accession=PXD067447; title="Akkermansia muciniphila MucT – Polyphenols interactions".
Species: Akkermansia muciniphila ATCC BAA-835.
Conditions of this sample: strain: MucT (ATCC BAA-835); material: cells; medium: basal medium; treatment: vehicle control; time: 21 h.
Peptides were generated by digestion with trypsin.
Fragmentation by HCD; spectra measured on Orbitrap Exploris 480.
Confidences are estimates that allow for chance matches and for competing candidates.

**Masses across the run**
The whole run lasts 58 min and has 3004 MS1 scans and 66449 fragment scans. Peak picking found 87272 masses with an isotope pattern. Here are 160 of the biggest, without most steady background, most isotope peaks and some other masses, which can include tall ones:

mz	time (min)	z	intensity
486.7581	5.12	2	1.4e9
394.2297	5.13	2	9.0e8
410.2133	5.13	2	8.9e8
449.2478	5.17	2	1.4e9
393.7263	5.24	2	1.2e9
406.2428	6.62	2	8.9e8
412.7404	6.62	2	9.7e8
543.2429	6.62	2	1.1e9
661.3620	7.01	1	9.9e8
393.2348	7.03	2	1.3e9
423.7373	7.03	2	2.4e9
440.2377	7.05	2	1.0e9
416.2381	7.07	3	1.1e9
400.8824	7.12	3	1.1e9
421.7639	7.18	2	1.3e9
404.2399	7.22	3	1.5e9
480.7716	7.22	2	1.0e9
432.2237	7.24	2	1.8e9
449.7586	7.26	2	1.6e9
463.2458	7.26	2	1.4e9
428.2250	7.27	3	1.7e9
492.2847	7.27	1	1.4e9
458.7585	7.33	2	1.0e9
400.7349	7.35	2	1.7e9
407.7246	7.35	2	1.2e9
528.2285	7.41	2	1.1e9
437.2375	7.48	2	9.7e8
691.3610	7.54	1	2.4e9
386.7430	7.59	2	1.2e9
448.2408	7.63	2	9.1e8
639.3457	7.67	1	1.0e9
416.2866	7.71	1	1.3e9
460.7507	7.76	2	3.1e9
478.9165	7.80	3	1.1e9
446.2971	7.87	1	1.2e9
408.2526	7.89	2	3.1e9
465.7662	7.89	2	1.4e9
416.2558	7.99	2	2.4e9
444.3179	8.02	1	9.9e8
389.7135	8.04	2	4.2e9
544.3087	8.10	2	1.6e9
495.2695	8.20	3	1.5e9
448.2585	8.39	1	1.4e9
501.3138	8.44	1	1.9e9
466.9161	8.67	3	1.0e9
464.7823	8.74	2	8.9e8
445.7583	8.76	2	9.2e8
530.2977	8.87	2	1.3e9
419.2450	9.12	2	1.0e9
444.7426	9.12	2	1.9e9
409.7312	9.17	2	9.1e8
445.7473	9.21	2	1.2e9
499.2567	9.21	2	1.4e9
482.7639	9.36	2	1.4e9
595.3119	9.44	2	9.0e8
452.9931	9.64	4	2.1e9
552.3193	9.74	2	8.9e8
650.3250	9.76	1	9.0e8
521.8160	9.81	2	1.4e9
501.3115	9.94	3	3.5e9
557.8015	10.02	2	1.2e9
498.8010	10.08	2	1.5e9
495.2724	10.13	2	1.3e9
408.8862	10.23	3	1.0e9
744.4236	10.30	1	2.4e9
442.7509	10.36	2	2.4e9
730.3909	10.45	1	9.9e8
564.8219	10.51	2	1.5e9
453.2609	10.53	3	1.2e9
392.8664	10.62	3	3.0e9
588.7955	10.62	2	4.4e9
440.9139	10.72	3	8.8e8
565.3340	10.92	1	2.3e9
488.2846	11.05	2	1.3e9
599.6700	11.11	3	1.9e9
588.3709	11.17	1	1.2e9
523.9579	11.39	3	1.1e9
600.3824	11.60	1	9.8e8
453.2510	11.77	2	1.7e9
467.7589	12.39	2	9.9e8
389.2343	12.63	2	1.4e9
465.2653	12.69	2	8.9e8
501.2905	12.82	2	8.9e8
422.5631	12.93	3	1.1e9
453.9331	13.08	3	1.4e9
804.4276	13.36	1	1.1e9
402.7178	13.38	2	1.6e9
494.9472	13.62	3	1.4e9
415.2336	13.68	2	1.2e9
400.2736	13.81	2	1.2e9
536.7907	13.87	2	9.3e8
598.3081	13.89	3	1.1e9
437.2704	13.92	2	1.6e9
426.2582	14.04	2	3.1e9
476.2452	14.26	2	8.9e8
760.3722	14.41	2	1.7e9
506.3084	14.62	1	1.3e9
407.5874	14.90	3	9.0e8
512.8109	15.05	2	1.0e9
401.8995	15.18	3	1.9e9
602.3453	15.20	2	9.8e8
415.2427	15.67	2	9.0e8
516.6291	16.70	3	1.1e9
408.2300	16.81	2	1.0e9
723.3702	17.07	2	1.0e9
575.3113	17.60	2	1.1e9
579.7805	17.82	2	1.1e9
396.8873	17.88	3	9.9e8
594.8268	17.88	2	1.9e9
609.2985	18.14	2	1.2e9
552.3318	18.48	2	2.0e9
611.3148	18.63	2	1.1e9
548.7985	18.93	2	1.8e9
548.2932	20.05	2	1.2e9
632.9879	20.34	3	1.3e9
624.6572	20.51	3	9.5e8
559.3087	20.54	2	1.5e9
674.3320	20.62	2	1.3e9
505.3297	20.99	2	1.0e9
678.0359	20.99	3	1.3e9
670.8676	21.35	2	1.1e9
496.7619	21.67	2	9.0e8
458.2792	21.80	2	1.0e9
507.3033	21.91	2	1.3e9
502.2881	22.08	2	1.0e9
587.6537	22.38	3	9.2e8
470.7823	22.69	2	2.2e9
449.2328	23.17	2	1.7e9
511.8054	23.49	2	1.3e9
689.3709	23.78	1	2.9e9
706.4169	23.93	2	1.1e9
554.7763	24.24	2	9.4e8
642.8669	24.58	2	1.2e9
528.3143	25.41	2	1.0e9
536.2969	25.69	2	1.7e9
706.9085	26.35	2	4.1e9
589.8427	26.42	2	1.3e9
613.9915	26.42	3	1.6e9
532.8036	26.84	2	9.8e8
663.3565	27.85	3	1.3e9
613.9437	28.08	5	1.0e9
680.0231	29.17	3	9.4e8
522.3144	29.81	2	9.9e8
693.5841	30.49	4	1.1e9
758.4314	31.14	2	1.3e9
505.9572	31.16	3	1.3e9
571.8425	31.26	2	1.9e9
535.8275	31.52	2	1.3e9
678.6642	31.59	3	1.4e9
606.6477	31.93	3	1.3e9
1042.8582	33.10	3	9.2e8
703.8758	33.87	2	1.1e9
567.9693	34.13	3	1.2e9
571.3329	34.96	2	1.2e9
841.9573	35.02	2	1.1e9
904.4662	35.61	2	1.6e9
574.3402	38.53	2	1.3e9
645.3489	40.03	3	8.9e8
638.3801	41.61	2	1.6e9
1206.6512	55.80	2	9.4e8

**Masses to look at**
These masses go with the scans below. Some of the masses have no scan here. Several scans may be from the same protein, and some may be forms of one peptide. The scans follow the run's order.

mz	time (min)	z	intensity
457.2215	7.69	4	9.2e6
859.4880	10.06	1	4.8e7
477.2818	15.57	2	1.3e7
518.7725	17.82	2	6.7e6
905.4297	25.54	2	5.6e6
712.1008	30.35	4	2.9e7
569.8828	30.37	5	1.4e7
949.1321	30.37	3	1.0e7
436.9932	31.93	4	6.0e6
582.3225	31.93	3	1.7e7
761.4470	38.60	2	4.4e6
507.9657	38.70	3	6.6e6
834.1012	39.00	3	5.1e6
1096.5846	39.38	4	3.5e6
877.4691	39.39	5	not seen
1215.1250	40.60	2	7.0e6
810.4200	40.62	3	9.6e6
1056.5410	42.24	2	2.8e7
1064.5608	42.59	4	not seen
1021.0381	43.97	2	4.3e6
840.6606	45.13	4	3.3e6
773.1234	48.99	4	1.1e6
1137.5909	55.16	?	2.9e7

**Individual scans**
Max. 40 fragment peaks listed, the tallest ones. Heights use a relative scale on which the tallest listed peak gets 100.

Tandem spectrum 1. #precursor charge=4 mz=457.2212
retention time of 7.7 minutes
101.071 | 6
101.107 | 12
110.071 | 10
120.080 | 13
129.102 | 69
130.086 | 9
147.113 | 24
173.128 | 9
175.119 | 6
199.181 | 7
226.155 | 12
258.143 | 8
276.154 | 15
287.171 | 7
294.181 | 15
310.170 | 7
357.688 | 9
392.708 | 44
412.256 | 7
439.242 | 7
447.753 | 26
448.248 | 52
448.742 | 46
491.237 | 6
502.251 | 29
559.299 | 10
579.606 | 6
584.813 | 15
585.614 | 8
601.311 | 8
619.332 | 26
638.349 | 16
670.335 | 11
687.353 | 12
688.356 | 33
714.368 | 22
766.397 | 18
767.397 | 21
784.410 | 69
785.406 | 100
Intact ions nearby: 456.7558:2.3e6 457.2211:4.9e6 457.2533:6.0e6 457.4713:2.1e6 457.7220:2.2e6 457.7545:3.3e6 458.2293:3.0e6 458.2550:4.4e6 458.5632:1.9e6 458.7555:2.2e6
Peak assignments:
101.071,a2
101.107,K immonium
110.071,H immonium
120.080,F immonium
175.119,y1
357.688,y6++
585.614,y17+++
714.368,y6
ID: AGTGHEEGSGKTPTGHFR [low, 60%]
From: ErfK/YbiS/YcfS/YnhG family protein (Amuc_1696, B2UM70), if the peptide is right

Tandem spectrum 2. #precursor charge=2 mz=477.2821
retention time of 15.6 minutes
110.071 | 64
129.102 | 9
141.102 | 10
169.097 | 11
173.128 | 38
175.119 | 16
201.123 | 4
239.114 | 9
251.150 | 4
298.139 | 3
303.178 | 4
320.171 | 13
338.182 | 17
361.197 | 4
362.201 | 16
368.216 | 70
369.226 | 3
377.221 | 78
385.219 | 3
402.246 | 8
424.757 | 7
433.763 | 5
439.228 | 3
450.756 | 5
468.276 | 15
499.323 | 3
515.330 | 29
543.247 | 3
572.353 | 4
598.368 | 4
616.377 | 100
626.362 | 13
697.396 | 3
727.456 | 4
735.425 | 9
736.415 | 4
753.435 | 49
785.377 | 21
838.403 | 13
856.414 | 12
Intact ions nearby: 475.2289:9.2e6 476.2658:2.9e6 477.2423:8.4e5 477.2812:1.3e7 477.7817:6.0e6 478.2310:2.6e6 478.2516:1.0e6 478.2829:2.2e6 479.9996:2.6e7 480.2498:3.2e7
Peak assignments:
110.071,H immonium
173.128,a2
175.119,y1
201.123,b2
239.114,internal-HT
251.150,internal-LH
320.171,b3-H2O
338.182,b3
368.216,y6-H2O++
377.221,y6++
385.219,y3-NH3
402.246,y3
424.757,y7-H2O++
433.763,y7++
439.228,b4
468.276,parent-H2O++
515.330,y4
598.368,y5-H2O
616.377,y5
735.425,y6-H2O
736.415,y6-NH3
753.435,y6
ID: SLHTLNIR [very high, 99%]
From: 3-dehydroquinate synthase (Amuc_0671, B2UPX3)

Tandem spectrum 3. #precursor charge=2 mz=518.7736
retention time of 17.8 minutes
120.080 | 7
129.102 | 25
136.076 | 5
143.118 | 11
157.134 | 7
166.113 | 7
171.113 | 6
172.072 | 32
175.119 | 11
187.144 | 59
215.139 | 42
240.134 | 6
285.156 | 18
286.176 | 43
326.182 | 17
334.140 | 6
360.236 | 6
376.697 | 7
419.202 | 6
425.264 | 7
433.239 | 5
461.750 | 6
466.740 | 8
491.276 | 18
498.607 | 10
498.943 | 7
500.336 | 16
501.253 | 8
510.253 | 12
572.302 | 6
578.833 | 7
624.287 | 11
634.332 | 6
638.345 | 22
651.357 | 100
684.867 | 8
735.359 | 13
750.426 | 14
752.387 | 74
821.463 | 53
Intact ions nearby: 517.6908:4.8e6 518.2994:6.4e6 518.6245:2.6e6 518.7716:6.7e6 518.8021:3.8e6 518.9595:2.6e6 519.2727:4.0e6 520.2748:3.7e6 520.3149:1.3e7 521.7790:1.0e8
Peak assignments:
120.080,F immonium
129.102,y1-H2O
172.072,b2
285.156,b3
360.236,y3
376.697,y6++
433.239,y7++
461.750,y8++
491.276,y4
510.253,parent-NH3++
638.345,y5
735.359,y6-NH3
752.387,y6
ID: NGINFMGRK [very high, 99%]
From: 3-dehydroquinate synthase (Amuc_0671, B2UPX3)
Likely also present: TLAVPEHLR, 2+, precursor 518.30. Ions: y1 175.119, b2 215.139, b3 286.176, y3 425.264, y5 651.357, y6 750.426, y7 821.463

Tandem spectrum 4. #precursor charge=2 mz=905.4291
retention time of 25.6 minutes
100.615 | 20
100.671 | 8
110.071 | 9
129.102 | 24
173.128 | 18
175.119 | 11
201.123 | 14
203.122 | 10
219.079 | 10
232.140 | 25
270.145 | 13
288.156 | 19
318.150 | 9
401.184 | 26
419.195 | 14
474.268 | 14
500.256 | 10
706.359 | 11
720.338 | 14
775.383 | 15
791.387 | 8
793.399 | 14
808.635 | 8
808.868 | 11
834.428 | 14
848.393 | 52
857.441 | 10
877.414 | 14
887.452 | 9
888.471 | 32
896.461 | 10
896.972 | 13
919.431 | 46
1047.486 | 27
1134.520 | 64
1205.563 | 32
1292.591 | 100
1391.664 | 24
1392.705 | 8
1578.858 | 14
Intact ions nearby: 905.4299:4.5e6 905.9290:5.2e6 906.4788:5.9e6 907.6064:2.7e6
Peak assignments:
173.128,a2
175.119,y1
201.123,b2
219.079,internal-SM
270.145,b3-H2O
288.156,b3
318.150,internal-VSM
401.184,b4-H2O
419.195,b4
474.268,y4
500.256,b5-H2O
720.338,y6
848.393,y8
919.431,y9
1047.486,y10
1134.520,y11
1205.563,y12
1292.591,y13
1391.664,y14
ID: TVSMVSASQAGAMDEAVR [very high, 99%]
From: Sodium:neurotransmitter symporter (Amuc_1322, B2UKM3)

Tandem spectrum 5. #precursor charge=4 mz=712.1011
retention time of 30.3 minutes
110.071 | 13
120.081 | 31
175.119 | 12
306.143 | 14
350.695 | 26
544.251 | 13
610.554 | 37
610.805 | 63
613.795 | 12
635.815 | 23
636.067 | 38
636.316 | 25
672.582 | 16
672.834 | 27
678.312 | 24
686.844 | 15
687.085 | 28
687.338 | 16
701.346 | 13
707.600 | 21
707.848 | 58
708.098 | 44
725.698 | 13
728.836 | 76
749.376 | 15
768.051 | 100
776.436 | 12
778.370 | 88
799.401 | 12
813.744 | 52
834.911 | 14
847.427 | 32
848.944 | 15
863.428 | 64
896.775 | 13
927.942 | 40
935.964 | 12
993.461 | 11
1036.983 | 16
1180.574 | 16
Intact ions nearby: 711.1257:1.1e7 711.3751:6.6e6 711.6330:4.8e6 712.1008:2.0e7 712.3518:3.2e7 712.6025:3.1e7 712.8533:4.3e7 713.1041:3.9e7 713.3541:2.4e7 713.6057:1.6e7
Peak assignments:
110.071,H immonium
120.081,F immonium
175.119,y1
306.143,b3
350.695,y6++
544.251,b5
635.815,y23++++
636.067,y23++++ isotope
636.316,y23++++ 2nd isotope
672.582,y24++++
672.834,y24++++ isotope
707.600,parent-H2O++++
707.848,parent-NH3++++
708.098,parent-NH3++++ isotope
768.051,y21+++
813.744,y22+++
847.427,y23+++
935.964,y17++
ID: TGFTHGAFRPENDALASLMEQRPGSR [low, 60%]
From: 3-dehydroquinate synthase (Amuc_0671, B2UPX3), if the peptide is right

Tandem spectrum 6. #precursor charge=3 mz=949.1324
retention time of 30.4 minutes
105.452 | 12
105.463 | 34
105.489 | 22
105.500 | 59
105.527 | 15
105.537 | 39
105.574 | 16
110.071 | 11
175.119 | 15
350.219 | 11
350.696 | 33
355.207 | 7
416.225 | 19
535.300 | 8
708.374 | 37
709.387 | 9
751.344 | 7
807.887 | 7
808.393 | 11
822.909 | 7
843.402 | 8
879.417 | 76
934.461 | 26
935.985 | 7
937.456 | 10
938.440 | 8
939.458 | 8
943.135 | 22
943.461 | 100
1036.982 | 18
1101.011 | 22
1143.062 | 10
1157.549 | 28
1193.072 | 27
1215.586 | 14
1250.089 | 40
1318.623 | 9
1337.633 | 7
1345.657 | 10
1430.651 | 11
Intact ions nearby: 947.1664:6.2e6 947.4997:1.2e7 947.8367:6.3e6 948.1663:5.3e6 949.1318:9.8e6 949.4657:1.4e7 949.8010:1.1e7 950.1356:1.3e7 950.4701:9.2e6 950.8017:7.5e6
Peak assignments:
110.071,H immonium
175.119,y1
350.696,y6++
416.225,y4
708.374,y13++
751.344,b14++
807.887,b15++
808.393,b15++ isotope
822.909,y15++
843.402,b16++
934.461,b18-H2O++
943.135,parent-H2O+++
943.461,b18++
1143.062,y21-NH3++
1215.586,b22++
1430.651,b13
ID: TGFTHGAFRPENDALASLMEQRPGSR [high, 90%]
From: 3-dehydroquinate synthase (Amuc_0671, B2UPX3)

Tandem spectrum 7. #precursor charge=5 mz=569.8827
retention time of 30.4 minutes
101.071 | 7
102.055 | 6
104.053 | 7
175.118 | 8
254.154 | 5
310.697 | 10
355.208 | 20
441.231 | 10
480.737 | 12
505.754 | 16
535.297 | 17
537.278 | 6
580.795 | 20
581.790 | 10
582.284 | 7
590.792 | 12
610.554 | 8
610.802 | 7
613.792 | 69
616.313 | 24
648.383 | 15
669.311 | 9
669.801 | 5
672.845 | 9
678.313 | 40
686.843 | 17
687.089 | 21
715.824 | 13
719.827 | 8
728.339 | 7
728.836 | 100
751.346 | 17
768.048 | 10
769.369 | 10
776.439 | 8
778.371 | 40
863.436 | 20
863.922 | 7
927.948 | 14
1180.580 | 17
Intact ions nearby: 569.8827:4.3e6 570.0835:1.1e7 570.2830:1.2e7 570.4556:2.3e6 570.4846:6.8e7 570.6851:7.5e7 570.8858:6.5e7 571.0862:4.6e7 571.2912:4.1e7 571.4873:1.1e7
Peak assignments:
101.071,Q immonium
102.055,E immonium
104.053,M immonium
175.118,y1
480.737,y8++
537.278,y9++
580.795,y10++
616.313,y11++
715.824,b13++
751.346,b14++
768.048,y21+++
ID: TGFTHGAFRPENDALASLMEQRPGSR [high, 90%]
From: 3-dehydroquinate synthase (Amuc_0671, B2UPX3)
Likely also present: LVHNALQSMEGIVTESEEGDSRYKR, 5+, precursor 570.48. Ions: b5 535.297, b6 648.383, b7 776.439, b11 1180.580

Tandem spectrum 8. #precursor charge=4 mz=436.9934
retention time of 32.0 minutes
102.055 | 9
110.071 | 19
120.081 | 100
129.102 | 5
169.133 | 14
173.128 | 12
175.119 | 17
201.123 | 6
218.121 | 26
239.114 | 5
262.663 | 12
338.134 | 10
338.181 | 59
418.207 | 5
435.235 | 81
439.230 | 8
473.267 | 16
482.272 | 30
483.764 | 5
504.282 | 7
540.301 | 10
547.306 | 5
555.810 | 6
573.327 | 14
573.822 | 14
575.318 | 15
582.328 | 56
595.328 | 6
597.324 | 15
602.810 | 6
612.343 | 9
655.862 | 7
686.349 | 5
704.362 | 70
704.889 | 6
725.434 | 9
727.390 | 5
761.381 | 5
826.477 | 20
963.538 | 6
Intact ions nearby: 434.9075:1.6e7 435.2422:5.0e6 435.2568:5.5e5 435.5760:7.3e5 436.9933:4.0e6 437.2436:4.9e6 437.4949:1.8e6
Compared with scan 2, the neutral mass is about 791.39 Da heavier. Recurring here: scan 2's b2, b3, b4 and y1.
Peak assignments:
110.071,H immonium
120.081,F immonium
173.128,a2
175.119,y1
201.123,b2
218.121,y3++
239.114,internal-HT
338.181,b3
418.207,y3-NH3
435.235,y3
439.230,b4
483.764,y7++
540.301,y8++
573.327,b10-H2O++
573.822,b10-NH3++
582.328,b10++
597.324,y9++
655.862,b11++
ID: SLHTLNIRLDFPYR [very high, 99%]
From: 3-dehydroquinate synthase (Amuc_0671, B2UPX3)

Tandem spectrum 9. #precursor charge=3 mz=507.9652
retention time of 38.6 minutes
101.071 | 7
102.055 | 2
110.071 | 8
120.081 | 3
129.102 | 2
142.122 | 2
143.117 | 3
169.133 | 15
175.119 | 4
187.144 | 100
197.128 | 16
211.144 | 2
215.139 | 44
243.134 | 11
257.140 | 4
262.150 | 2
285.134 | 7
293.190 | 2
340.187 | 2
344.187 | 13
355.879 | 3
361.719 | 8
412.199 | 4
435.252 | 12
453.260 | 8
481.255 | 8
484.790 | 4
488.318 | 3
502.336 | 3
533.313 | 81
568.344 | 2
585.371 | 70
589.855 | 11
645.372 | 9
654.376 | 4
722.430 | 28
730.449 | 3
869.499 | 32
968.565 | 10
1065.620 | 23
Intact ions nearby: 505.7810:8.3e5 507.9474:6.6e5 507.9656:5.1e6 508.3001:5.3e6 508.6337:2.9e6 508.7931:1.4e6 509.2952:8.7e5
Peak assignments:
102.055,E immonium
110.071,H immonium
120.081,F immonium
175.119,y1
187.144,a2
197.128,b2-H2O
211.144,internal-LP
215.139,b2
243.134,internal-LE
257.140,internal-FH-CO
262.150,y2
285.134,internal-FH
293.190,y5++
340.187,internal-ELP
361.719,y6++
435.252,y7++
481.255,internal-PVFH
484.790,y8++
488.318,y4
533.313,y9++
568.344,y5-NH3
585.371,y5
589.855,y10++
645.372,y11-H2O++
654.376,y11++
722.430,y6
869.499,y7
968.565,y8
1065.620,y9
ID: TLELPVFHPLLSR [very high, 99%]
From: 3-dehydroquinate synthase (Amuc_0671, B2UPX3)

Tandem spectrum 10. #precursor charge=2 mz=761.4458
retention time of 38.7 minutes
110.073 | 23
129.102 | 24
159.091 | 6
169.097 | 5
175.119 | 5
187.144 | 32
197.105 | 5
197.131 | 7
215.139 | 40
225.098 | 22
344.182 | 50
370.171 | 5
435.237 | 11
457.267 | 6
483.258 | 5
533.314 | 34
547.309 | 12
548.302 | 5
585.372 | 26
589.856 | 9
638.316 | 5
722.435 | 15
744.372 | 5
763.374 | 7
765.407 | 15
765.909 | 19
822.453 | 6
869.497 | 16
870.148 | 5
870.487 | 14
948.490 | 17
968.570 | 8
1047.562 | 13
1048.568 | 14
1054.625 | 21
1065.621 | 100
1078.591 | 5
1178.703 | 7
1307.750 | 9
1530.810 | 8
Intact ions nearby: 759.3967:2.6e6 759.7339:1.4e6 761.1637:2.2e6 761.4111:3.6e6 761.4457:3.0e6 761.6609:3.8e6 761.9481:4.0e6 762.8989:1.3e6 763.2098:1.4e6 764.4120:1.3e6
Same neutral mass as scan 9, at another charge and at about the same time. Recurring here: scan 9's y1, y5, y6, y7, y8, y9, y9++ and y10++.
Peak assignments:
110.073,H immonium
175.119,y1
187.144,a2
197.131,b2-H2O
215.139,b2
344.182,b3
457.267,b4
533.314,y9++
585.372,y5
589.856,y10++
722.435,y6
869.497,y7
968.570,y8
1065.621,y9
1178.703,y10
1307.750,y11
ID: TLELPVFHPLLSR [very high, 99%]
From: 3-dehydroquinate synthase (Amuc_0671, B2UPX3)
Likely also present: HSPLPPDWKDLIIPASNIVGKTDQFPR, 4+, precursor 761.16. Ions: b2 225.098, b4 435.237, b7 744.372, y6 763.374, y8 948.490, y9 1047.562

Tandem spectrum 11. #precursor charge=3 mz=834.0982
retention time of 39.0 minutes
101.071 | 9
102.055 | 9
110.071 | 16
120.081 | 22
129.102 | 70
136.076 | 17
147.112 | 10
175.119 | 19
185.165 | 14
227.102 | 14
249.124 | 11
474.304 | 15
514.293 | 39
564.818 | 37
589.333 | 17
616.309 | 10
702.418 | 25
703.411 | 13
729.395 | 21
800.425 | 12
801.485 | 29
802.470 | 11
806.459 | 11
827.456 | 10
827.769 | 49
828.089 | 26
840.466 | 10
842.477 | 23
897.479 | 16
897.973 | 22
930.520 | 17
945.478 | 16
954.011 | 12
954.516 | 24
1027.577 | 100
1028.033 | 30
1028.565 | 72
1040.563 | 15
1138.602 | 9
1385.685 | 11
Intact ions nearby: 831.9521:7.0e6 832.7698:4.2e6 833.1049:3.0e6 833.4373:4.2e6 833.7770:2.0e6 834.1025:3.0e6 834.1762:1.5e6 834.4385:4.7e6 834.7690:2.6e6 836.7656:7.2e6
Peak assignments:
101.071,Q immonium
102.055,E immonium
175.119,y1
474.304,y4
514.293,y9++
589.333,y5
616.309,b5
702.418,y6
729.395,b6
801.485,y7
828.089,parent-H2O+++
842.477,b7
930.520,y8
1027.577,y9
1138.602,y10-NH3
1385.685,y12
ID: MEKINIIC(pam)VDDQPEVLDSVLR [low, 60%]
From: Response regulator receiver protein (Amuc_0857, B2UQF5), if the peptide is right

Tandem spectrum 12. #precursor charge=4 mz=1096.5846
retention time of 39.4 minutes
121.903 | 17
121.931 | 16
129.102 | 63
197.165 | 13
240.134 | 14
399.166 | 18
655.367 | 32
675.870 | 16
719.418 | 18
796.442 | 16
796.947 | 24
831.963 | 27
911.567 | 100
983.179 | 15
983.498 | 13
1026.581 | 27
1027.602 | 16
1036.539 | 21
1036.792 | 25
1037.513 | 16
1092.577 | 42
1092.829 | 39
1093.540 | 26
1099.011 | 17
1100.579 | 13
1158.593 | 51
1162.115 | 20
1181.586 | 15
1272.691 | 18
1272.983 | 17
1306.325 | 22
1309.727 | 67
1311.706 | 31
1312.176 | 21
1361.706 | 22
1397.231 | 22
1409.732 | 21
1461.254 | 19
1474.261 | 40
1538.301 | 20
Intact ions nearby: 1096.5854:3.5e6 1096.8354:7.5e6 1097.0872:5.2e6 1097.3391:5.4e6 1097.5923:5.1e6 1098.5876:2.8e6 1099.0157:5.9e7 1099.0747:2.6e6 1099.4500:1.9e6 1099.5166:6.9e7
Peak assignments:
399.166,internal-PWD
655.367,y12++
675.870,b13++
719.418,y13++
796.442,b15++
796.947,b15++ isotope
831.963,b16++
911.567,y9
1026.581,y10
1036.539,y18++
1309.727,y12
ID: KILLTGQATHADTIQAVNDAHIDNYLEKPWDPAVLLATAR [low, 60%]
From: Response regulator receiver protein (Amuc_0857, B2UQF5), if the peptide is right

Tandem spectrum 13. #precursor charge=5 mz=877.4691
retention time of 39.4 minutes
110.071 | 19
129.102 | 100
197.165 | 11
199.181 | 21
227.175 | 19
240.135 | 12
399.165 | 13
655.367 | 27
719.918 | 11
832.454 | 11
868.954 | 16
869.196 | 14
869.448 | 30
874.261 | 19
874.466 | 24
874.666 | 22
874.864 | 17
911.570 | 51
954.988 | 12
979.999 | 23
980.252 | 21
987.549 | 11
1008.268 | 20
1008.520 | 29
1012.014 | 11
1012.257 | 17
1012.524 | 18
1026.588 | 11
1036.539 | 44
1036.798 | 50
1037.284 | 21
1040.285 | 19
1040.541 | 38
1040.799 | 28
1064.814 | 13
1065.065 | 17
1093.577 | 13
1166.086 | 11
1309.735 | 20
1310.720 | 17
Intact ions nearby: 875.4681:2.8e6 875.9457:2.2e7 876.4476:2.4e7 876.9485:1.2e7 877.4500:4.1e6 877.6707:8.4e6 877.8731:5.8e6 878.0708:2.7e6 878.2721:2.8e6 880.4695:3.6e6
Peak assignments:
110.071,H immonium
655.367,y12++
911.570,y9
1026.588,y10
1036.539,y18++
1309.735,y12
ID: KILLTGQATHADTIQAVNDAHIDNYLEKPWDPAVLLATAR [low, 60%]
From: Response regulator receiver protein (Amuc_0857, B2UQF5), if the peptide is right

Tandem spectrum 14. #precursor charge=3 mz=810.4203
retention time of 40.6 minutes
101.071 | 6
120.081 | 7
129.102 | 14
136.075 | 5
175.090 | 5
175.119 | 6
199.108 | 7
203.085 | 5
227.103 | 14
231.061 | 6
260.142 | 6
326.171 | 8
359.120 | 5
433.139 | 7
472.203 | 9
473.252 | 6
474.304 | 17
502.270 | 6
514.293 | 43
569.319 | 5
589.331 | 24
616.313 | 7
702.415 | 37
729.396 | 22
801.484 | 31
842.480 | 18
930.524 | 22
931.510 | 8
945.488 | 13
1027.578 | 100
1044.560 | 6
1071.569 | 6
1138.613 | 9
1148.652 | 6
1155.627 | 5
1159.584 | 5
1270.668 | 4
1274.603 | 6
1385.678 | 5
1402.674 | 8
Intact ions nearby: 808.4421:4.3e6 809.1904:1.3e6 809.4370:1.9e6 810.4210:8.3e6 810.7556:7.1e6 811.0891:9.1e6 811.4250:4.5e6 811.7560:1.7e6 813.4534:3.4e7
Peak assignments:
101.071,Q immonium
175.090,internal-CV-CO
175.119,y1
199.108,internal-PE-CO
203.085,internal-CV
227.103,internal-PE
231.061,internal-DD
326.171,internal-PEV
359.120,internal-DDQ
433.139,internal-CVDD
473.252,b8++
474.304,y4
502.270,b4
514.293,y9++
569.319,y10-H2O++
589.331,y5
616.313,b5
702.415,y6
729.396,b6
801.484,y7
842.480,b7
930.524,y8
945.488,b8
1027.578,y9
1044.560,b9
1138.613,y10-NH3
1155.627,y10
1159.584,b10
1270.668,y11
1274.603,b11
1385.678,y12
1402.674,b12
ID: MEKINIICVDDQPEVLDSVLR [very high, 99%]
From: Response regulator receiver protein (Amuc_0857, B2UQF5)

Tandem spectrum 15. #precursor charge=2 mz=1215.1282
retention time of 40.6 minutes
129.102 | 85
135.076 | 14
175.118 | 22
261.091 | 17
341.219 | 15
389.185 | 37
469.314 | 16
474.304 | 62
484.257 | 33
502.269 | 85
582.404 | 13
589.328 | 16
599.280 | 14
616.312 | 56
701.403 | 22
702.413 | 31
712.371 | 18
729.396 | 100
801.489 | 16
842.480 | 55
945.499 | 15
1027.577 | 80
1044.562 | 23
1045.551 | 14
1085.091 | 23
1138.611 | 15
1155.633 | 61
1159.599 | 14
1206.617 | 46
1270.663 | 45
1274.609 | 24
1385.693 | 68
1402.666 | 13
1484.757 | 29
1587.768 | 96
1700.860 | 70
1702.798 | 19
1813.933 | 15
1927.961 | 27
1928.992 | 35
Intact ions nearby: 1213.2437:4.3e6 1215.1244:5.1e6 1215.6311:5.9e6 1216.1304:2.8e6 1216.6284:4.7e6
The same neutral mass as scan 14, at another charge and at about the same time. The peaks in common include scan 14's y4, y5, y6, y7, y9, y10, y11 and y12.
Peak assignments:
175.118,y1
261.091,b2
341.219,internal-INI
389.185,b3
469.314,internal-KINI
474.304,y4
484.257,b4-H2O
502.269,b4
589.328,y5
599.280,b5-NH3
616.312,b5
701.403,a6
702.413,y6
712.371,b6-NH3
729.396,b6
801.489,y7
842.480,b7
945.499,b8
1027.577,y9
1044.562,b9
1085.091,y19++
1138.611,y10-NH3
1155.633,y10
1206.617,parent-NH3++
1270.663,y11
1274.609,b11
1385.693,y12
1402.666,b12
1484.757,y13
1587.768,y14
1700.860,y15
1813.933,y16
1927.961,y17
ID: MEKINIICVDDQPEVLDSVLR [very high, 99%]
From: Response regulator receiver protein (Amuc_0857, B2UQF5)

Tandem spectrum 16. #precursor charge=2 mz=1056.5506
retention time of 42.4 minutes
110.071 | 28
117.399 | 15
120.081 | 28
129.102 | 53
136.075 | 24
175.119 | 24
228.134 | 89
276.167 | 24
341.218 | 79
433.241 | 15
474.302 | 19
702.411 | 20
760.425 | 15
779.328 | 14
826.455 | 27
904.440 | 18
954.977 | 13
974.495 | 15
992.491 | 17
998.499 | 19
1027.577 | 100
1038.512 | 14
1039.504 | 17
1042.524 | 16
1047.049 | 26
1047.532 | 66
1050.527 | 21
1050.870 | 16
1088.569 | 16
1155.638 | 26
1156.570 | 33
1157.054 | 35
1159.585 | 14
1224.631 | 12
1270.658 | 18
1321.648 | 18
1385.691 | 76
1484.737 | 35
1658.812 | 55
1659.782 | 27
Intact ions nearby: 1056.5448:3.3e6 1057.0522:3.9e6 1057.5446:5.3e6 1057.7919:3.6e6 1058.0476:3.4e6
Relative to scan 14, this peptide measures about 317.15 Da lighter. Shared peaks include that scan's y1, y4, y6, y9, y10, y11 and y12.
Peak assignments:
175.119,y1
228.134,b2
341.218,b3
474.302,y4
702.411,y6
1027.577,y9
1155.638,y10
1270.658,y11
1385.691,y12
1658.812,y14
ID: INIIC(pam)VDDQPEVLDSVLR [moderate, 75%]
From: Response regulator receiver protein (Amuc_0857, B2UQF5), if the peptide is right

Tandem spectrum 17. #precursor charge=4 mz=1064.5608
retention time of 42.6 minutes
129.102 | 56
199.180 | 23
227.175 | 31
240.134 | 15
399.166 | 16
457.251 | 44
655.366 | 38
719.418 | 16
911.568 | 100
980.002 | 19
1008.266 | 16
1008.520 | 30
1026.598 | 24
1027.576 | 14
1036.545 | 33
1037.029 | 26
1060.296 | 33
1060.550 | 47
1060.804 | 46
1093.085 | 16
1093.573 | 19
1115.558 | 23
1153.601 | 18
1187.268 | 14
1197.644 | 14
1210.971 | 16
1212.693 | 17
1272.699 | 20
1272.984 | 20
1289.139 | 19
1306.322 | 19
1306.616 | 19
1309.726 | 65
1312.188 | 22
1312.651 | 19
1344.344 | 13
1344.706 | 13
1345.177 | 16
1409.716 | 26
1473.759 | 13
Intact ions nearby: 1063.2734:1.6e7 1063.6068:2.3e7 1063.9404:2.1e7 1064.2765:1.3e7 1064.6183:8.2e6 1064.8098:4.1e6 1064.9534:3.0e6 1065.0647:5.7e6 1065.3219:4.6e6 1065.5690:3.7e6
Peak assignments:
199.180,a2
227.175,b2
399.166,internal-PWD
655.366,y12++
719.418,y13++
911.568,y9
1026.598,y10
1036.545,y18++
1060.296,parent-NH3++++
1060.550,parent-NH3++++ isotope
1060.804,parent-NH3++++ 2nd isotope
1093.085,y19++
1115.558,b30+++
1309.726,y12
1345.177,b25++
1409.716,b26++
1473.759,b27++
ID: ILLTGQATHADTIQAVNDAHIDNYLEKPWDPAVLLATAR [low, 60%]
From: Response regulator receiver protein (Amuc_0857, B2UQF5), if the peptide is right

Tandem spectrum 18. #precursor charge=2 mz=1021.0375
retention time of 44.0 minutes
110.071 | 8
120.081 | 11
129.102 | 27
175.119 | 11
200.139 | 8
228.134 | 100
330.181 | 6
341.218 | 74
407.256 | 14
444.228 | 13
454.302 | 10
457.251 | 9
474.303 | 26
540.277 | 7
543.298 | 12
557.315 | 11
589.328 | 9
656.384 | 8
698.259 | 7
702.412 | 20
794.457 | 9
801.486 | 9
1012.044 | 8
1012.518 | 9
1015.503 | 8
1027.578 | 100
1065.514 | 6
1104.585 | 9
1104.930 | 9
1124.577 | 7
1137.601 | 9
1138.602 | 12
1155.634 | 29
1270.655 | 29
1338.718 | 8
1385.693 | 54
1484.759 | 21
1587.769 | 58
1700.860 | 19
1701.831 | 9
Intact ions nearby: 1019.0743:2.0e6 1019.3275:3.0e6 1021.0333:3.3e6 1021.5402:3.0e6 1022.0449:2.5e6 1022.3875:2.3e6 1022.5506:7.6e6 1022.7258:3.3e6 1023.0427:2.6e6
Compared with scan 14, the neutral mass is about 388.18 Da lighter. The peaks in common include scan 14's y4, y5, y6, y7, y9, y10, y11 and y12. Moved by the same mass: that scan's b5 to 228.134 (b2 here), b6 to 341.218 (b3 here), b7 to 454.302 (b4 here), b8 to 557.315 (b5 here), b9 to 656.384 (b6 here).
Peak assignments:
175.119,y1
200.139,a2
228.134,b2
341.218,b3
444.228,internal-NIIC
454.302,b4
474.303,y4
557.315,b5
589.328,y5
656.384,b6
702.412,y6
801.486,y7
1012.518,parent-NH3++
1027.578,y9
1138.602,y10-NH3
1155.634,y10
1270.655,y11
1385.693,y12
1484.759,y13
1587.769,y14
1700.860,y15
ID: INIICVDDQPEVLDSVLR [very high, 99%]
From: Response regulator receiver protein (Amuc_0857, B2UQF5)

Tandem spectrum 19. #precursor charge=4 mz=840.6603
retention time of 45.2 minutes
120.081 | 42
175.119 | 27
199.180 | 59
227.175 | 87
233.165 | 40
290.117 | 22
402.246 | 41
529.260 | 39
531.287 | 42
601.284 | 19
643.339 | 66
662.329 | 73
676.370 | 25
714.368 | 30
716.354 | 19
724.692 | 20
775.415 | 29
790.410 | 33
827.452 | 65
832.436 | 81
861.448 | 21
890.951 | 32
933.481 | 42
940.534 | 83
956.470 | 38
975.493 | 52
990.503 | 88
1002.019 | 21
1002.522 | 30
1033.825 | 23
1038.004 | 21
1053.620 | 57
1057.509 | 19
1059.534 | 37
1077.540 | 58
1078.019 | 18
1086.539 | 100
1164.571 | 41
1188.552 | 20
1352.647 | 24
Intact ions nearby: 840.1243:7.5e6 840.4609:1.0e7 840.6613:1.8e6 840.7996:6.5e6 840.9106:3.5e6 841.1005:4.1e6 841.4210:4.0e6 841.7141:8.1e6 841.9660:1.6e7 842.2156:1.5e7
Peak assignments:
120.081,F immonium
233.165,a2
529.260,b9++
724.692,y18+++
890.951,y15++
956.470,y16++
1033.825,y26+++
1038.004,y17++
1057.509,b9
1077.540,y18-H2O++
1078.019,y18-NH3++
1086.539,y18++
1188.552,b10
ID: FIMDKGIDHMPYMSCLDQATLLDYLRRN [low, 60%]
From: Response regulator receiver protein (Amuc_0857, B2UQF5), if the peptide is right
Likely also present: ILLTEQEILLSTSSGTGLMEGAVR, 3+, precursor 840.12. Ions: y1 175.119, b2 227.175, y4 402.246, y5 531.287, y6 662.329, y7 775.415, b7 827.452, y8 832.436, y9 933.481, b8 940.534, y10 990.503, b9 1053.620, y12 1164.571, y14 1352.647

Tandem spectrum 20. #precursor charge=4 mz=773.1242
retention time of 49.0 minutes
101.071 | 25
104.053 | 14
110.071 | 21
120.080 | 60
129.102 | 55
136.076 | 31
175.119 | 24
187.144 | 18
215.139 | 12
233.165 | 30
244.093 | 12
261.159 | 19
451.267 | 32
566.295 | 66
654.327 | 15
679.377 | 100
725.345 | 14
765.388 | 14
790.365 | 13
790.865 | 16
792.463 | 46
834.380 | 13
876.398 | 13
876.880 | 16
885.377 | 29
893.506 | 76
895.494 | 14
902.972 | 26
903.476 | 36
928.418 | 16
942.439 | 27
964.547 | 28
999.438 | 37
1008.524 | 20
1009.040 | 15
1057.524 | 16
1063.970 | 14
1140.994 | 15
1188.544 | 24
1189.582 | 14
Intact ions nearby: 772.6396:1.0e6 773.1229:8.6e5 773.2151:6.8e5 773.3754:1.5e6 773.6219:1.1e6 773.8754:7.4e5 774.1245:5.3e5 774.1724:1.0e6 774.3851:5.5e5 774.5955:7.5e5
Peak assignments:
101.071,Q immonium
104.053,M immonium
110.071,H immonium
120.080,F immonium
136.076,Y immonium
175.119,y1
187.144,internal-TL-CO
215.139,internal-TL
233.165,a2
244.093,internal-DQ
261.159,b2
451.267,y3
566.295,y4
679.377,y5
790.365,b13++
790.865,b13++ isotope
792.463,y6
876.880,b15-NH3++
885.377,b15++
893.506,y7
964.547,y8
999.438,b17++
1057.524,b9
1140.994,b20-NH3++
1188.544,b10
ID: FIMDKGIDHMPYMSCLDQATLLDYLR [very high, 99%]
From: Response regulator receiver protein (Amuc_0857, B2UQF5)

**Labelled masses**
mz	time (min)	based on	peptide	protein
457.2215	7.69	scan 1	AGTGHEEGSGKTPTGHFR (uncertain)	ErfK/YbiS/YcfS/YnhG family protein (B2UM70), if the peptide is right
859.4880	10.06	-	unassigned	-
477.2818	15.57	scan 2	SLHTLNIR	3-dehydroquinate synthase (B2UPX3)
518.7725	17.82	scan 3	NGINFMGRK	3-dehydroquinate synthase (B2UPX3)
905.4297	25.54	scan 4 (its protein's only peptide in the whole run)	TVSMVSASQAGAMDEAVR	Sodium:neurotransmitter symporter (B2UKM3) (rests on one peptide)
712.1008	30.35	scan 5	TGFTHGAFRPENDALASLMEQRPGSR (uncertain)	3-dehydroquinate synthase (B2UPX3), if the peptide is right
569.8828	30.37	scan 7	TGFTHGAFRPENDALASLMEQRPGSR	3-dehydroquinate synthase (B2UPX3)
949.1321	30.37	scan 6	TGFTHGAFRPENDALASLMEQRPGSR	3-dehydroquinate synthase (B2UPX3)
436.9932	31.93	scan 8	SLHTLNIRLDFPYR	3-dehydroquinate synthase (B2UPX3)
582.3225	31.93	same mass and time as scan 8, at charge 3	SLHTLNIRLDFPYR	3-dehydroquinate synthase (B2UPX3)
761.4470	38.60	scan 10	TLELPVFHPLLSR	3-dehydroquinate synthase (B2UPX3)
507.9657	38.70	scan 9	TLELPVFHPLLSR	3-dehydroquinate synthase (B2UPX3)
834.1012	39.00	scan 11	MEKINIIC(pam)VDDQPEVLDSVLR (uncertain)	Response regulator receiver protein (B2UQF5), if the peptide is right
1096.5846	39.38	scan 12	KILLTGQATHADTIQAVNDAHIDNYLEKPWDPAVLLATAR (uncertain)	Response regulator receiver protein (B2UQF5), if the peptide is right
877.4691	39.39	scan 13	KILLTGQATHADTIQAVNDAHIDNYLEKPWDPAVLLATAR (uncertain)	Response regulator receiver protein (B2UQF5), if the peptide is right
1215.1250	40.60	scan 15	MEKINIICVDDQPEVLDSVLR	Response regulator receiver protein (B2UQF5)
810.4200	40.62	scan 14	MEKINIICVDDQPEVLDSVLR	Response regulator receiver protein (B2UQF5)
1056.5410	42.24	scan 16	INIIC(pam)VDDQPEVLDSVLR (uncertain)	Response regulator receiver protein (B2UQF5), if the peptide is right
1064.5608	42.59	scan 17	ILLTGQATHADTIQAVNDAHIDNYLEKPWDPAVLLATAR (uncertain)	Response regulator receiver protein (B2UQF5), if the peptide is right
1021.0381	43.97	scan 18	INIICVDDQPEVLDSVLR	Response regulator receiver protein (B2UQF5)
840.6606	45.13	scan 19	FIMDKGIDHMPYMSCLDQATLLDYLRRN (uncertain)	Response regulator receiver protein (B2UQF5), if the peptide is right
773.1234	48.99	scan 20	FIMDKGIDHMPYMSCLDQATLLDYLR	Response regulator receiver protein (B2UQF5)
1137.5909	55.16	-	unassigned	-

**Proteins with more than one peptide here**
- Scans 2, 3, 6, 7, 8, 9 and 10: 5 peptides of 3-dehydroquinate synthase (Amuc_0671, B2UPX3). These scans cover residues 2-41, 155-163 and 312-324 of its 387 residues. Scan 5 may belong here too.
- Scans 14, 15, 18 and 20: 3 peptides of Response regulator receiver protein (Amuc_0857, B2UQF5). These scans cover residues 1-21 and 132-157 of its 159 residues. Scans 11, 12, 13, 16, 17 and 19 may belong here too.